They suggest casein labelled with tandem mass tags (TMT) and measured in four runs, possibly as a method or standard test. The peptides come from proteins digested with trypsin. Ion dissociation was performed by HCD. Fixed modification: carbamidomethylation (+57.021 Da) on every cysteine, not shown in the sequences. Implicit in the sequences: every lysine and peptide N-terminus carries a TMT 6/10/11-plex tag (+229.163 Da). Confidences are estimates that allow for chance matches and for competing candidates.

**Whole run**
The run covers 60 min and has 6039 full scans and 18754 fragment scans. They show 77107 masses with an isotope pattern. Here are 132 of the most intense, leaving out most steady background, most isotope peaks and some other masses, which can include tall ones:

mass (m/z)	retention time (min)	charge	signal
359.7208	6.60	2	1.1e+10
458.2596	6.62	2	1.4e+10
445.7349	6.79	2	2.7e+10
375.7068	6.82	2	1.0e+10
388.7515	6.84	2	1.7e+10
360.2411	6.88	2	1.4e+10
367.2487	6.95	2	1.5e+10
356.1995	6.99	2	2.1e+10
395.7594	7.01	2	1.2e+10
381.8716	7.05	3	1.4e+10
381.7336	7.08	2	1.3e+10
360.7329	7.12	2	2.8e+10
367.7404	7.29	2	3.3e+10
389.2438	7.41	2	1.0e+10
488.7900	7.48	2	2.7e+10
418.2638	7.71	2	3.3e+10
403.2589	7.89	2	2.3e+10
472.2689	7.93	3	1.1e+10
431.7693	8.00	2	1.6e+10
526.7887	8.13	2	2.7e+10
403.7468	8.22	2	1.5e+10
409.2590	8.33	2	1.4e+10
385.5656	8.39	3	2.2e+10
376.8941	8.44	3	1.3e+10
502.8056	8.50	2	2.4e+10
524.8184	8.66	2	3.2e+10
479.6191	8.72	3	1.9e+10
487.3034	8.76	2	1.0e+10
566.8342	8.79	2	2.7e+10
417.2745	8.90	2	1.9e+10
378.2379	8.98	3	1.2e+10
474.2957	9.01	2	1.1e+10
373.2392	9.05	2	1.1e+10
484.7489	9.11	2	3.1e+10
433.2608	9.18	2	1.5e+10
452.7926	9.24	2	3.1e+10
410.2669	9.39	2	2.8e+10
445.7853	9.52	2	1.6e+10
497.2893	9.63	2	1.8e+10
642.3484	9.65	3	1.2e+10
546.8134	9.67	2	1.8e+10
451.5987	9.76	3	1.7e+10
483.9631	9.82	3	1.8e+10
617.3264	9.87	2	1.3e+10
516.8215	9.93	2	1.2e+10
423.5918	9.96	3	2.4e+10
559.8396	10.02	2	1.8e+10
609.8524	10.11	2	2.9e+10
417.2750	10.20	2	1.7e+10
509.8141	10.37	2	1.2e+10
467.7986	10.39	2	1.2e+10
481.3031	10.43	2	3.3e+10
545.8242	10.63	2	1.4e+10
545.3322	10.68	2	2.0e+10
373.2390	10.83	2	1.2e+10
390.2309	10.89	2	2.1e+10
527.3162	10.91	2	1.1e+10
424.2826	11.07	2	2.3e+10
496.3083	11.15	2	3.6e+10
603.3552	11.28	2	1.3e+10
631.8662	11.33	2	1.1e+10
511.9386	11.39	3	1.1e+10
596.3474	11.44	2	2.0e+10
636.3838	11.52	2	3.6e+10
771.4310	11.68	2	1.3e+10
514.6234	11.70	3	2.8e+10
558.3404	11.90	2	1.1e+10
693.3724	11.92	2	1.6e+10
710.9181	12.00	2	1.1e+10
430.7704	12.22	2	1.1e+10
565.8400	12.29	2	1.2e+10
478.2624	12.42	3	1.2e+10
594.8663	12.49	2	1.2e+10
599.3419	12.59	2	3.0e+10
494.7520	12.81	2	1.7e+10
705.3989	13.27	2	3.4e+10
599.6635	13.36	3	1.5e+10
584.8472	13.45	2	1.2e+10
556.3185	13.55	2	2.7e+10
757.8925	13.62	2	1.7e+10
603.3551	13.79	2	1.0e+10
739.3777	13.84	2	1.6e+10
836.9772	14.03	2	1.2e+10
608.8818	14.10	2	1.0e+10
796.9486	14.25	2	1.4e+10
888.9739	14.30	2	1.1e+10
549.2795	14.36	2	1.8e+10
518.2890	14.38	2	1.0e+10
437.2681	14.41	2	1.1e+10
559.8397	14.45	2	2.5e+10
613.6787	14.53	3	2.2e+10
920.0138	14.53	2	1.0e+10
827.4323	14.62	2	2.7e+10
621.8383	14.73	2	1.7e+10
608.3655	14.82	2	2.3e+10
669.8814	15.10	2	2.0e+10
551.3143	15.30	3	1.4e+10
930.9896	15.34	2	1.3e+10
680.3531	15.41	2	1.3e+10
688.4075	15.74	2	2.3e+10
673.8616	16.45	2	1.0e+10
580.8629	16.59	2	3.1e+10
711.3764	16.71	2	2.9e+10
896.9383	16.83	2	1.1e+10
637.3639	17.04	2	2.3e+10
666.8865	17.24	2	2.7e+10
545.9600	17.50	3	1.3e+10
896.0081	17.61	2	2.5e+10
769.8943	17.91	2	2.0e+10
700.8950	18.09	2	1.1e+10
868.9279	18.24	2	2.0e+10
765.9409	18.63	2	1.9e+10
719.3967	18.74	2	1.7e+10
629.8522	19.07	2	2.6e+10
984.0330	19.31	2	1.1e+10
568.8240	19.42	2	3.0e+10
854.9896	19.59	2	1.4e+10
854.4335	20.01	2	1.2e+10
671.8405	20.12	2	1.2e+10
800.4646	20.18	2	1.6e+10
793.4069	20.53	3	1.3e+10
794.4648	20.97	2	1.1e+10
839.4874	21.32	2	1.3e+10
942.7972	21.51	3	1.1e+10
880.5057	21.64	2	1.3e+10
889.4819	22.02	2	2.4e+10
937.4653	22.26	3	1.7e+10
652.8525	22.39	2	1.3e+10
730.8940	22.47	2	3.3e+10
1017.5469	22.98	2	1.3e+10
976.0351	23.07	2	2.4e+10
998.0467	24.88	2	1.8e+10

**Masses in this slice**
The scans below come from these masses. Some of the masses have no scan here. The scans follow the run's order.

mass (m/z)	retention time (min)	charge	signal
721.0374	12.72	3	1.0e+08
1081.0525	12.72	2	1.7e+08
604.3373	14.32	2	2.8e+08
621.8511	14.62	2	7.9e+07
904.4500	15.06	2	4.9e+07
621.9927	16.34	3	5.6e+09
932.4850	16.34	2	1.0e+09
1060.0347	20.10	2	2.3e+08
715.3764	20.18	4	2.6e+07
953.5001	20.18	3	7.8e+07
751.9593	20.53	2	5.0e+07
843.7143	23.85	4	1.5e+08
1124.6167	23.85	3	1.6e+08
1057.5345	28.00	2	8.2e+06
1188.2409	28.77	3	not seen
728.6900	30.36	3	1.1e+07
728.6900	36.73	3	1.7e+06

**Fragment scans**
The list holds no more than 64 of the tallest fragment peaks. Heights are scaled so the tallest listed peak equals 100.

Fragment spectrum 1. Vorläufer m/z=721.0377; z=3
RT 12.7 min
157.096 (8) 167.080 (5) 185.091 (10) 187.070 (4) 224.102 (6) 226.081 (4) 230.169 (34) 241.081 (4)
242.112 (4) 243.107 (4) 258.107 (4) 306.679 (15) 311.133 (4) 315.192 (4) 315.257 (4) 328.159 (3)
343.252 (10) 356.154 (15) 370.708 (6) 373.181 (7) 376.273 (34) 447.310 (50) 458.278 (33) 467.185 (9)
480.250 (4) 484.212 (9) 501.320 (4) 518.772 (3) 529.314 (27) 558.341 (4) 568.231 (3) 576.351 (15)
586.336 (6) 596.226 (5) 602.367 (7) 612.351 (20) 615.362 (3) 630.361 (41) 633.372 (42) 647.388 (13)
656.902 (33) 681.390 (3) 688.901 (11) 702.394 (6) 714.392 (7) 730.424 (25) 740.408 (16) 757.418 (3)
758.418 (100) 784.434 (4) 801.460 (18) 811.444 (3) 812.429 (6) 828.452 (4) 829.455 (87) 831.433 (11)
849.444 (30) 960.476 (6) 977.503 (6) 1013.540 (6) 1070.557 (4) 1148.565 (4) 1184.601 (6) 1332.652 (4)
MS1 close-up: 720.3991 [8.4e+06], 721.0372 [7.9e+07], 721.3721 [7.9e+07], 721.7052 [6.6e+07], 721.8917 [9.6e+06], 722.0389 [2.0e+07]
Candidate: LDATQAPSGNQESGEAK
Match probability: 0.99
Also possible: -
Fragment ions:
m/z 157.096: int(PS-CO)
m/z 167.080: int(PS-H2O)
m/z 185.091: int(PS)
m/z 187.070: int(DA)
m/z 224.102: int(PSG-H2O)
m/z 230.169: cleaved tag
m/z 242.112: int(PSG)
m/z 243.107: int(NQ)
m/z 258.107: int(QE)
m/z 315.257: a1
m/z 343.252: b1
m/z 356.154: int(PSGN)
m/z 376.273: y1
m/z 447.310: y2
m/z 458.278: b2
m/z 480.250: y7-H2O++
m/z 484.212: int(PSGNQ)
m/z 501.320: a3
m/z 529.314: b3
m/z 558.341: y3-H2O
m/z 576.351: y3
m/z 602.367: a4
m/z 612.351: b4-H2O
m/z 615.362: y4-H2O
m/z 630.361: b4
m/z 633.372: y4
m/z 702.394: y5-H2O
m/z 730.424: a5
m/z 740.408: b5-H2O
m/z 758.418: b5
m/z 801.460: a6
m/z 811.444: b6-H2O
m/z 812.429: b6-NH3
m/z 829.455: b6
m/z 831.433: y6-H2O
m/z 849.444: y6
m/z 960.476: y7-NH3
m/z 977.503: y7
m/z 1013.540: b8
m/z 1070.557: b9
m/z 1148.565: y9
m/z 1184.601: b10
m/z 1332.652: y11

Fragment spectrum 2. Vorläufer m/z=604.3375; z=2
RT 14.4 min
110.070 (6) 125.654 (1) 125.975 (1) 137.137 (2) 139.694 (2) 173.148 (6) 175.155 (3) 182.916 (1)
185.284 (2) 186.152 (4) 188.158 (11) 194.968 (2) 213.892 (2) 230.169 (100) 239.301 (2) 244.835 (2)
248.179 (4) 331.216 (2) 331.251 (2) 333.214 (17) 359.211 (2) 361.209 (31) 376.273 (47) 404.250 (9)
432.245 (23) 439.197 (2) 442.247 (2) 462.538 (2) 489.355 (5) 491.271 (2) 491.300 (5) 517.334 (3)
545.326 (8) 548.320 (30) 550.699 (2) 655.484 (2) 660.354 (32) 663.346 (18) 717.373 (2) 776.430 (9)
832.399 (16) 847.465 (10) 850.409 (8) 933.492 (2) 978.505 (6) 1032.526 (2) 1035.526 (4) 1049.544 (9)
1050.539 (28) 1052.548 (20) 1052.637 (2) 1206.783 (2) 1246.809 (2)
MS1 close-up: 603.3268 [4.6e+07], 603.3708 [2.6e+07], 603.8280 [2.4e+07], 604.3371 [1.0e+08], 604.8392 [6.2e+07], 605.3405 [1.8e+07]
Candidate: MALDGDK
Match probability: 0.99
Also possible: -
Fragment ions:
m/z 230.169: cleaved tag
m/z 333.214: a1
m/z 361.209: b1
m/z 376.273: y1
m/z 404.250: a2
m/z 432.245: b2
m/z 491.300: y2
m/z 517.334: a3
m/z 545.326: b3
m/z 548.320: y3
m/z 660.354: b4
m/z 663.346: y4
m/z 717.373: b5
m/z 776.430: y5
m/z 832.399: b6
m/z 847.465: y6

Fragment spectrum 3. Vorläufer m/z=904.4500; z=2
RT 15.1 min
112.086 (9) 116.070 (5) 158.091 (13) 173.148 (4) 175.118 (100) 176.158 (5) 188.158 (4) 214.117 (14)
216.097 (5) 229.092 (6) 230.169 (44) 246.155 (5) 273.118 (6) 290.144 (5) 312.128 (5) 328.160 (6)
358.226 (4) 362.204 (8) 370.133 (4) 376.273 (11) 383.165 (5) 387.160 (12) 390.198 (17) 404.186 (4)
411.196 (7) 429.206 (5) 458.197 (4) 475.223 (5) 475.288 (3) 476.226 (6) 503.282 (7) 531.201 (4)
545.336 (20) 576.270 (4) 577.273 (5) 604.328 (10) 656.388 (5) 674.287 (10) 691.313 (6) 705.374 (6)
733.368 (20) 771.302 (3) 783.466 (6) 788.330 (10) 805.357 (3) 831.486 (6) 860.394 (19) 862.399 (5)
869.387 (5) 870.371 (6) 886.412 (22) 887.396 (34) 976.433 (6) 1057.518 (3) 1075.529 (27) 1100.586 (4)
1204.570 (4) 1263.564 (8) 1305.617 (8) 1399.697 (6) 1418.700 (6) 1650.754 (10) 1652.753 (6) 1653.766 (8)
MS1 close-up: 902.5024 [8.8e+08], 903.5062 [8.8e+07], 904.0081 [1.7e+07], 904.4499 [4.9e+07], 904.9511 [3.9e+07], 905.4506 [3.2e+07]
Candidate: CLTEPSSGSDVASIR
Match probability: 0.90
Also possible: -
Fragment ions:
m/z 112.086: imm. R-NH3
m/z 158.091: y1-NH3
m/z 175.118: y1
m/z 230.169: cleaved tag
m/z 362.204: a1
m/z 390.198: b1
m/z 475.288: a2
m/z 503.282: b2
m/z 531.201: int(PSSGSD)
m/z 545.336: y5
m/z 604.328: b3
m/z 705.374: a4
m/z 733.368: b4
m/z 1057.518: y11-H2O
m/z 1075.529: y11
m/z 1204.570: y12
m/z 1263.564: b10
m/z 1305.617: y13
m/z 1418.700: y14

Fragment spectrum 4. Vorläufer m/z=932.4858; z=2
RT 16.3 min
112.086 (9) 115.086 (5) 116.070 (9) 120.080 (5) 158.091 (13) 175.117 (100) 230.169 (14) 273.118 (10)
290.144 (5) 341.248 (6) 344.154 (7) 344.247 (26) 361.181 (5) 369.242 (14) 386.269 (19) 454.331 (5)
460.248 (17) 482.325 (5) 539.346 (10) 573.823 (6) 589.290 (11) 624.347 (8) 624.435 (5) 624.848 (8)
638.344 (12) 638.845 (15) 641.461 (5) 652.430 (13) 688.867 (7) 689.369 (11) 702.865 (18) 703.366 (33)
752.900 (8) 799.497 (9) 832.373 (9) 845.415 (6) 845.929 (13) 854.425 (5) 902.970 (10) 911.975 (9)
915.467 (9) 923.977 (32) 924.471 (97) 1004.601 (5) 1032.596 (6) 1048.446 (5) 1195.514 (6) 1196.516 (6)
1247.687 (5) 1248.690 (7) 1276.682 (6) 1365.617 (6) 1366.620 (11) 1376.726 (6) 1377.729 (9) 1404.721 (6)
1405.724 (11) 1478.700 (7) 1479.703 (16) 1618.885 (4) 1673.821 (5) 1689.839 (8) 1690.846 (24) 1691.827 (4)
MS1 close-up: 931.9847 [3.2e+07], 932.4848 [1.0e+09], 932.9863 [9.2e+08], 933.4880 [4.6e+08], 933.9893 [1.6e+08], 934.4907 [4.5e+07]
Candidate: RIGIFSENEEVADR
Match probability: 0.99
Also possible: -
Fragment ions:
m/z 112.086: imm. R-NH3
m/z 120.080: imm. F
m/z 158.091: y1-NH3
m/z 175.117: y1
m/z 230.169: cleaved tag
m/z 273.118: y2-NH3
m/z 290.144: y2
m/z 344.154: y3-NH3
m/z 361.181: y3
m/z 386.269: b1
m/z 460.248: y4
m/z 482.325: b2-NH3
m/z 539.346: b3-NH3
m/z 573.823: b8++
m/z 589.290: y5
m/z 638.344: b9++
m/z 638.845: b9++ isotope
m/z 652.430: b4-NH3
m/z 702.865: b10++
m/z 799.497: b5-NH3
m/z 832.373: y7
m/z 923.977: precursor-NH3++
m/z 1004.601: a7
m/z 1032.596: b7
m/z 1048.446: y9
m/z 1195.514: y10
m/z 1196.516: y10 isotope
m/z 1365.617: y12
m/z 1376.726: a10
m/z 1377.729: a10 isotope
m/z 1404.721: b10
m/z 1478.700: y13
m/z 1689.839: b13

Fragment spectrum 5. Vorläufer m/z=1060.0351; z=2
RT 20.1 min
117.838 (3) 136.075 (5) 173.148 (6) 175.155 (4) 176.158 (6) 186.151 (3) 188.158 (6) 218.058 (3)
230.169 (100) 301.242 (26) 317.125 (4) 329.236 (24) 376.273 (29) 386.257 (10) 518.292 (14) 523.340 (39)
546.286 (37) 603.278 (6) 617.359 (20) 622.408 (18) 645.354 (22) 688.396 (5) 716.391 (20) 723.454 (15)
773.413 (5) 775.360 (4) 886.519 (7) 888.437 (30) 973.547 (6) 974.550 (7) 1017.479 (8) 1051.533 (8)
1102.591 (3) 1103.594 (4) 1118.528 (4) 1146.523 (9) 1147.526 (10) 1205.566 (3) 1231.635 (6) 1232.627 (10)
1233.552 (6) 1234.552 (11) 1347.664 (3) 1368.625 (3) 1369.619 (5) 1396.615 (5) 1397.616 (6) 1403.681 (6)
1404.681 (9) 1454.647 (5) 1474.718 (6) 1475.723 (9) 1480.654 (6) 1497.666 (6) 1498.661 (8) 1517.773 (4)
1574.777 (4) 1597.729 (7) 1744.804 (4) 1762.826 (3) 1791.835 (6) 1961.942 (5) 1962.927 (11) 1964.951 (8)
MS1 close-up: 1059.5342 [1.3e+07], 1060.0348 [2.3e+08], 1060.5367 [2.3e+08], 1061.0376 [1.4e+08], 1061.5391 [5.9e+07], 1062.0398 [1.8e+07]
Candidate: VGCVAGDEESYTVFK
Match probability: 0.99
Also possible: -
Fragment ions:
m/z 136.075: imm. Y
m/z 218.058: int(GC)
m/z 230.169: cleaved tag
m/z 301.242: a1
m/z 317.125: int(GCV)
m/z 329.236: b1
m/z 376.273: y1
m/z 386.257: b2
m/z 518.292: a3
m/z 523.340: y2
m/z 546.286: b3
m/z 617.359: a4
m/z 622.408: y3
m/z 645.354: b4
m/z 688.396: a5
m/z 716.391: b5
m/z 723.454: y4
m/z 773.413: b6
m/z 886.519: y5
m/z 888.437: b7
m/z 973.547: y6
m/z 974.550: y6 isotope
m/z 1017.479: b8
m/z 1102.591: y7
m/z 1103.594: y7 isotope
m/z 1118.528: a9
m/z 1146.523: b9
m/z 1147.526: b9 isotope
m/z 1205.566: a10
m/z 1231.635: y8
m/z 1233.552: b10
m/z 1368.625: a11
m/z 1369.619: a11 isotope
m/z 1396.615: b11
m/z 1397.616: b11 isotope
m/z 1403.681: y10
m/z 1404.681: y10 isotope
m/z 1474.718: y11
m/z 1475.723: y11 isotope
m/z 1497.666: b12
m/z 1498.661: b12 isotope

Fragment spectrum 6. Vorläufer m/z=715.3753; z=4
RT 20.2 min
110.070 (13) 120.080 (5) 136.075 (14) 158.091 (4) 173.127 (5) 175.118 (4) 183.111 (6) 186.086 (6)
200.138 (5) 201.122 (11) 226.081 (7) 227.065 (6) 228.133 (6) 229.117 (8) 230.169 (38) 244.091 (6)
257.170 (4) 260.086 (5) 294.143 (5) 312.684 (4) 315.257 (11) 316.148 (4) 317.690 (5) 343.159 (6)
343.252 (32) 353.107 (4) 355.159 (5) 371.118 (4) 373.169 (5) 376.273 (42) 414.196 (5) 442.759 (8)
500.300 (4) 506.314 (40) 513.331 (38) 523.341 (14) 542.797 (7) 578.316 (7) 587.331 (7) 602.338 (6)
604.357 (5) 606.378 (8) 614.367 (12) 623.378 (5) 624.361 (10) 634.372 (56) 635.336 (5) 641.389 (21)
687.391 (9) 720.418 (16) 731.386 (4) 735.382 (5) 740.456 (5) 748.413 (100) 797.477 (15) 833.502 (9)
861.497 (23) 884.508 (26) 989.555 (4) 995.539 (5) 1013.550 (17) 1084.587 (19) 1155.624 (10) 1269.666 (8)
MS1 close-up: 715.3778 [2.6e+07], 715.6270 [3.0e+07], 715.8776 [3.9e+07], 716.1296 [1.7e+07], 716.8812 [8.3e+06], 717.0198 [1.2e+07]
Candidate: IYQNIQDGSLDLNAAESGVQHK
Match probability: 0.99
Also possible: -
Fragment ions:
m/z 110.070: imm. H
m/z 136.075: imm. Y
m/z 158.091: int(NA-CO)
m/z 173.127: int(SL-CO)
m/z 183.111: int(SL-H2O)
m/z 186.086: int(NA)
m/z 200.138: int(NI-CO)
m/z 201.122: int(SL)
m/z 228.133: int(NI)
m/z 229.117: int(LD)
m/z 230.169: cleaved tag
m/z 244.091: int(QD)
m/z 257.170: y2++
m/z 260.086: int(DGS)
m/z 312.684: y3-NH3++
m/z 315.257: a1
m/z 316.148: int(SLD)
m/z 343.159: int(DLN)
m/z 343.252: b1
m/z 373.169: int(DGSL)
m/z 376.273: y1
m/z 414.196: int(IQDG)
m/z 442.759: y6++
m/z 506.314: b2
m/z 513.331: y2
m/z 542.797: y8++
m/z 578.316: y9++
m/z 606.378: a3
m/z 623.378: y3-H2O
m/z 624.361: y3-NH3
m/z 634.372: b3
m/z 635.336: y10++
m/z 641.389: y3
m/z 720.418: a4
m/z 731.386: b4-NH3
m/z 740.456: y4
m/z 748.413: b4
m/z 797.477: y5
m/z 833.502: a5
m/z 861.497: b5
m/z 884.508: y6
m/z 989.555: b6
m/z 995.539: y7-H2O
m/z 1013.550: y7
m/z 1084.587: y8
m/z 1155.624: y9
m/z 1269.666: y10

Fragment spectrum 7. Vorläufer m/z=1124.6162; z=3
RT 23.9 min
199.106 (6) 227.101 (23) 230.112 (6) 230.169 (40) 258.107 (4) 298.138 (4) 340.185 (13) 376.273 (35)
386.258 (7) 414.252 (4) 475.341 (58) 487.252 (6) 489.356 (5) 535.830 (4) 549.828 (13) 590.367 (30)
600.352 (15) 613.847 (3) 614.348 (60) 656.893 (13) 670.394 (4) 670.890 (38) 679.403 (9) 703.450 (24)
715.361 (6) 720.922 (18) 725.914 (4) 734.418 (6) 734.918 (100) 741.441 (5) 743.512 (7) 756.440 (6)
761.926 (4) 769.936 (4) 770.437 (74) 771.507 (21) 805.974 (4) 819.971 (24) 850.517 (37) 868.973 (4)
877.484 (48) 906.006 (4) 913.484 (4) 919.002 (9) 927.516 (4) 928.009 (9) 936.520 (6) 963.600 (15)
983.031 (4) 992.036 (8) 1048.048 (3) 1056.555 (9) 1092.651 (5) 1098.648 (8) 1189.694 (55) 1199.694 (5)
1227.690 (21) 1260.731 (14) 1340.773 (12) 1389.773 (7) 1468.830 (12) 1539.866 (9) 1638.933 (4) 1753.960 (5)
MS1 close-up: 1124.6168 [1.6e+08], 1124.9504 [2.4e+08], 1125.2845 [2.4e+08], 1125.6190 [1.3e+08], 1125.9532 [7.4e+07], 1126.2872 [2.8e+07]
Candidate: PSKPTEEIQAVDTQEAPEIFLDVK
Match probability: 0.99
Also possible: -
Fragment ions:
m/z 199.106: int(PT)
m/z 227.101: int(PE)
m/z 230.112: int(TQ)
m/z 230.169: cleaved tag
m/z 258.107: int(QE)
m/z 298.138: int(EAP)
m/z 340.185: int(PEI)
m/z 376.273: y1
m/z 386.258: b3++
m/z 414.252: b2
m/z 475.341: y2
m/z 487.252: int(PEIF)
m/z 549.828: b6++
m/z 590.367: y3
m/z 614.348: b7++
m/z 670.890: b8++
m/z 703.450: y4
m/z 715.361: int(PEIFLD)
m/z 725.914: b9-H2O++
m/z 734.918: b9++
m/z 743.512: a3
m/z 761.926: b10-NH3++
m/z 770.437: b10++
m/z 771.507: b3
m/z 819.971: b11++
m/z 850.517: y5
m/z 868.973: b12-NH3++
m/z 877.484: b12++
m/z 919.002: b13-H2O++
m/z 928.009: b13++
m/z 963.600: y6
m/z 983.031: b14-H2O++
m/z 992.036: b14++
m/z 1048.048: b15-NH3++
m/z 1056.555: b15++
m/z 1092.651: y7
m/z 1098.648: b6
m/z 1189.694: y8
m/z 1199.694: a7
m/z 1227.690: b7
m/z 1260.731: y9
m/z 1340.773: b8
m/z 1389.773: y10
m/z 1468.830: b9
m/z 1539.866: b10
m/z 1638.933: b11
m/z 1753.960: b12

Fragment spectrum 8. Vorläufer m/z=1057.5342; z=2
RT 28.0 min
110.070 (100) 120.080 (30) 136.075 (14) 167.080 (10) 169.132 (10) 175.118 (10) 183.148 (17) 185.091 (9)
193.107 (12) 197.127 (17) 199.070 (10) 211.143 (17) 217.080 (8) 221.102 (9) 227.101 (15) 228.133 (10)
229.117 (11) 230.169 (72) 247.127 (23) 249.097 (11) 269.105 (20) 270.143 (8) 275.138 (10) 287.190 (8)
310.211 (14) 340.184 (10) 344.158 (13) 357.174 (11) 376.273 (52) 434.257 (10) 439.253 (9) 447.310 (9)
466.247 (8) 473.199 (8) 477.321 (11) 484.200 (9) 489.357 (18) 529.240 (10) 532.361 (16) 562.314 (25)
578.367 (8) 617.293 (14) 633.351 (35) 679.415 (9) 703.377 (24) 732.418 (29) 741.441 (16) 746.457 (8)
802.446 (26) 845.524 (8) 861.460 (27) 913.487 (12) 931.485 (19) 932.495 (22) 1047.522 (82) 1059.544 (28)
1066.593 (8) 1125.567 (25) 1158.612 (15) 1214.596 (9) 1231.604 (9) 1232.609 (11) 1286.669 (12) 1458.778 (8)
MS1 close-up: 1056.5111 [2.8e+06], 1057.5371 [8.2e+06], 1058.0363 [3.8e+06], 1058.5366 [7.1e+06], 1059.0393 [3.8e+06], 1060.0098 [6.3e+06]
Candidate: GFQAVEADPSLLQHMLE
Match probability: 0.99
Also possible: -
Fragment ions:
m/z 110.070: imm. H
m/z 120.080: imm. F
m/z 230.169: cleaved tag
m/z 287.190: b1
m/z 434.257: b2
m/z 529.240: y4
m/z 562.314: b3
m/z 633.351: b4
m/z 732.418: b5
m/z 861.460: b6
m/z 932.495: b7
m/z 1047.522: b8
m/z 1231.604: b10
m/z 1232.609: b10 isotope

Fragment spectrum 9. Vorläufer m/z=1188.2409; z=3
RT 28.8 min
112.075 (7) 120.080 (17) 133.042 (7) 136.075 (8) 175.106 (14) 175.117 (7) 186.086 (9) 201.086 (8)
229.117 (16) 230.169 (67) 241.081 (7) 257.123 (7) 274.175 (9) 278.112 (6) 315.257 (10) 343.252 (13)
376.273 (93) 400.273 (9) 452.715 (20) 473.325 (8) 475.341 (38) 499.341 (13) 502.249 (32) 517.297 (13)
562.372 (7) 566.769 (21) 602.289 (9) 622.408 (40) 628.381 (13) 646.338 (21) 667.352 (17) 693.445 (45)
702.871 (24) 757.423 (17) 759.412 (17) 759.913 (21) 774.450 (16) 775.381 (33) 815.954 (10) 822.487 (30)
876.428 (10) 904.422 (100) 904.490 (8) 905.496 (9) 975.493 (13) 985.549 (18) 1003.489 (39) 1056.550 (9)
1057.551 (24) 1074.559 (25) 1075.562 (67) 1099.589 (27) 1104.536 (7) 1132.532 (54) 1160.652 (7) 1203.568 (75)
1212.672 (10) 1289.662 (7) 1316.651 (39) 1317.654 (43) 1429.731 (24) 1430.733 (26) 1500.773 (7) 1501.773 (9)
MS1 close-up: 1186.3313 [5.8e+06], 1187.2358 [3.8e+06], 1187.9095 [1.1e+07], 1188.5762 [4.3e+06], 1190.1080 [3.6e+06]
Candidate: EDEVEKLMAGQEDSNGCINYEAFVK
Match probability: 0.90
Also possible: -
Fragment ions:
m/z 120.080: imm. F
m/z 133.042: imm. C(cam)
m/z 136.075: imm. Y
m/z 230.169: cleaved tag
m/z 257.123: int(AGQ)
m/z 376.273: y1
m/z 475.341: y2
m/z 622.408: y3
m/z 693.445: y4
m/z 822.487: y5
m/z 985.549: y6
m/z 1099.589: y7
m/z 1212.672: y8
m/z 1429.731: y10
m/z 1430.733: y10 isotope

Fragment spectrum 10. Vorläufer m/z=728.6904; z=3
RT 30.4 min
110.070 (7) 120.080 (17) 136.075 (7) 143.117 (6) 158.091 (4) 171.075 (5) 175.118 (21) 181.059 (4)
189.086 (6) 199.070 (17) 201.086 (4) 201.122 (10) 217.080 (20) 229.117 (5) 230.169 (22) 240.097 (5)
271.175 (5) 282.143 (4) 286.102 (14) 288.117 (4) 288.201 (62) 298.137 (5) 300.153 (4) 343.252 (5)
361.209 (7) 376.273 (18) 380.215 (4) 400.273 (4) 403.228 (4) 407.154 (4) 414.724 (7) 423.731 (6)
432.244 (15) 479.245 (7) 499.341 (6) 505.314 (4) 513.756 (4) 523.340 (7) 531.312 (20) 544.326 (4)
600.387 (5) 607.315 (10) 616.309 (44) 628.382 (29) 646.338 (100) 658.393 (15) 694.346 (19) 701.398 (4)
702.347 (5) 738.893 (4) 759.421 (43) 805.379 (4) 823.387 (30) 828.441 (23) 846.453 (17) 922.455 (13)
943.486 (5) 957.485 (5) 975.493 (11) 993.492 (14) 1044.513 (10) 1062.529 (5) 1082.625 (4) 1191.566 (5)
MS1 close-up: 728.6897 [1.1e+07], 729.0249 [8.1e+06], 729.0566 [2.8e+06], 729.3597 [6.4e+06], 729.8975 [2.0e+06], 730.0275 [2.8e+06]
Candidate: MAVDISESEAVESGFDIR
Match probability: 0.99
Also possible: -
Fragment ions:
m/z 120.080: imm. F
m/z 158.091: y1-NH3
m/z 175.118: y1
m/z 189.086: int(SE-CO)
m/z 199.070: int(SE-H2O)
m/z 201.086: int(EA)
m/z 201.122: int(IS)
m/z 217.080: int(SE)
m/z 229.117: int(DI)
m/z 230.169: cleaved tag
m/z 271.175: y2-NH3
m/z 282.143: int(EAV-H2O)
m/z 288.117: int(SEA)
m/z 288.201: y2
m/z 300.153: int(EAV)
m/z 361.209: b1
m/z 403.228: y3
m/z 407.154: int(SGFD)
m/z 432.244: b2
m/z 531.312: b3
m/z 607.315: y5
m/z 646.338: b4
m/z 694.346: y6
m/z 759.421: b5
m/z 805.379: y7-H2O
m/z 823.387: y7
m/z 828.441: b6-H2O
m/z 846.453: b6
m/z 922.455: y8
m/z 957.485: b7-H2O
m/z 975.493: b7
m/z 993.492: y9
m/z 1044.513: b8-H2O
m/z 1062.529: b8
m/z 1191.566: b9

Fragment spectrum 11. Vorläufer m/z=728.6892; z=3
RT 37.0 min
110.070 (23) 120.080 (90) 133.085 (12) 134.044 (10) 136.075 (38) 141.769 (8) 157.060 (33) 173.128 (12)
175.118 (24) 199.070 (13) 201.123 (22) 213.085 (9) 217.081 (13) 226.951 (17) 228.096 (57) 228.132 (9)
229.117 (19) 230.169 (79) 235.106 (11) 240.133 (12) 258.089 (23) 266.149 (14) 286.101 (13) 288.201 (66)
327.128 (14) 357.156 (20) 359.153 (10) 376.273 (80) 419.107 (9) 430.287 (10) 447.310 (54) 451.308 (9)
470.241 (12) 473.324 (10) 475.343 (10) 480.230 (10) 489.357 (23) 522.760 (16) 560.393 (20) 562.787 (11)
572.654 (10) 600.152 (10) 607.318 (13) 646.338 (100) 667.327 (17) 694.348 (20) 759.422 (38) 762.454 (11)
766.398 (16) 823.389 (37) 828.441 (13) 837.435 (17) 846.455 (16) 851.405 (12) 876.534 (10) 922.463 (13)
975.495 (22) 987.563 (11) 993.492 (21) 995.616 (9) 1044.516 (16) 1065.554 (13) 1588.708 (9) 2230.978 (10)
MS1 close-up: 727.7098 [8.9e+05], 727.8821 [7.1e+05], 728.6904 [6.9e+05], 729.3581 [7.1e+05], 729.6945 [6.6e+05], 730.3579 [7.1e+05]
The same precursor as scan 10, but 7 min later. Shared peaks include scan 10's b7, y1, y2, y5, y6, y7, y8 and y9.
Candidate: MAVDISESEAVESGFDIR
Match probability: 0.99
Also possible: -
Fragment ions:
m/z 120.080: imm. F
m/z 175.118: y1
m/z 230.169: cleaved tag
m/z 288.201: y2
m/z 607.318: y5
m/z 646.338: b4
m/z 694.348: y6
m/z 759.422: b5
m/z 823.389: y7
m/z 828.441: b6-H2O
m/z 846.455: b6
m/z 922.463: y8
m/z 975.495: b7
m/z 993.492: y9
m/z 1044.516: b8-H2O

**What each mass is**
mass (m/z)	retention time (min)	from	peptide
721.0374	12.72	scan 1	LDATQAPSGNQESGEAK
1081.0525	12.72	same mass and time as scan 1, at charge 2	LDATQAPSGNQESGEAK
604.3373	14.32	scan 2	MALDGDK
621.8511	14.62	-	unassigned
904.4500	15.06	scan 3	CLTEPSSGSDVASIR
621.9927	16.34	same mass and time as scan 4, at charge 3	RIGIFSENEEVADR
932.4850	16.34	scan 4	RIGIFSENEEVADR
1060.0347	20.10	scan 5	VGCVAGDEESYTVFK
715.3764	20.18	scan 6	IYQNIQDGSLDLNAAESGVQHK
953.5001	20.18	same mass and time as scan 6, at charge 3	IYQNIQDGSLDLNAAESGVQHK
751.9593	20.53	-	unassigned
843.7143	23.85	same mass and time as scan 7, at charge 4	PSKPTEEIQAVDTQEAPEIFLDVK
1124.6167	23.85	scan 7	PSKPTEEIQAVDTQEAPEIFLDVK
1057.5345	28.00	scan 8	GFQAVEADPSLLQHMLE
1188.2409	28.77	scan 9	EDEVEKLMAGQEDSNGCINYEAFVK
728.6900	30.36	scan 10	MAVDISESEAVESGFDIR
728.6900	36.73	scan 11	MAVDISESEAVESGFDIR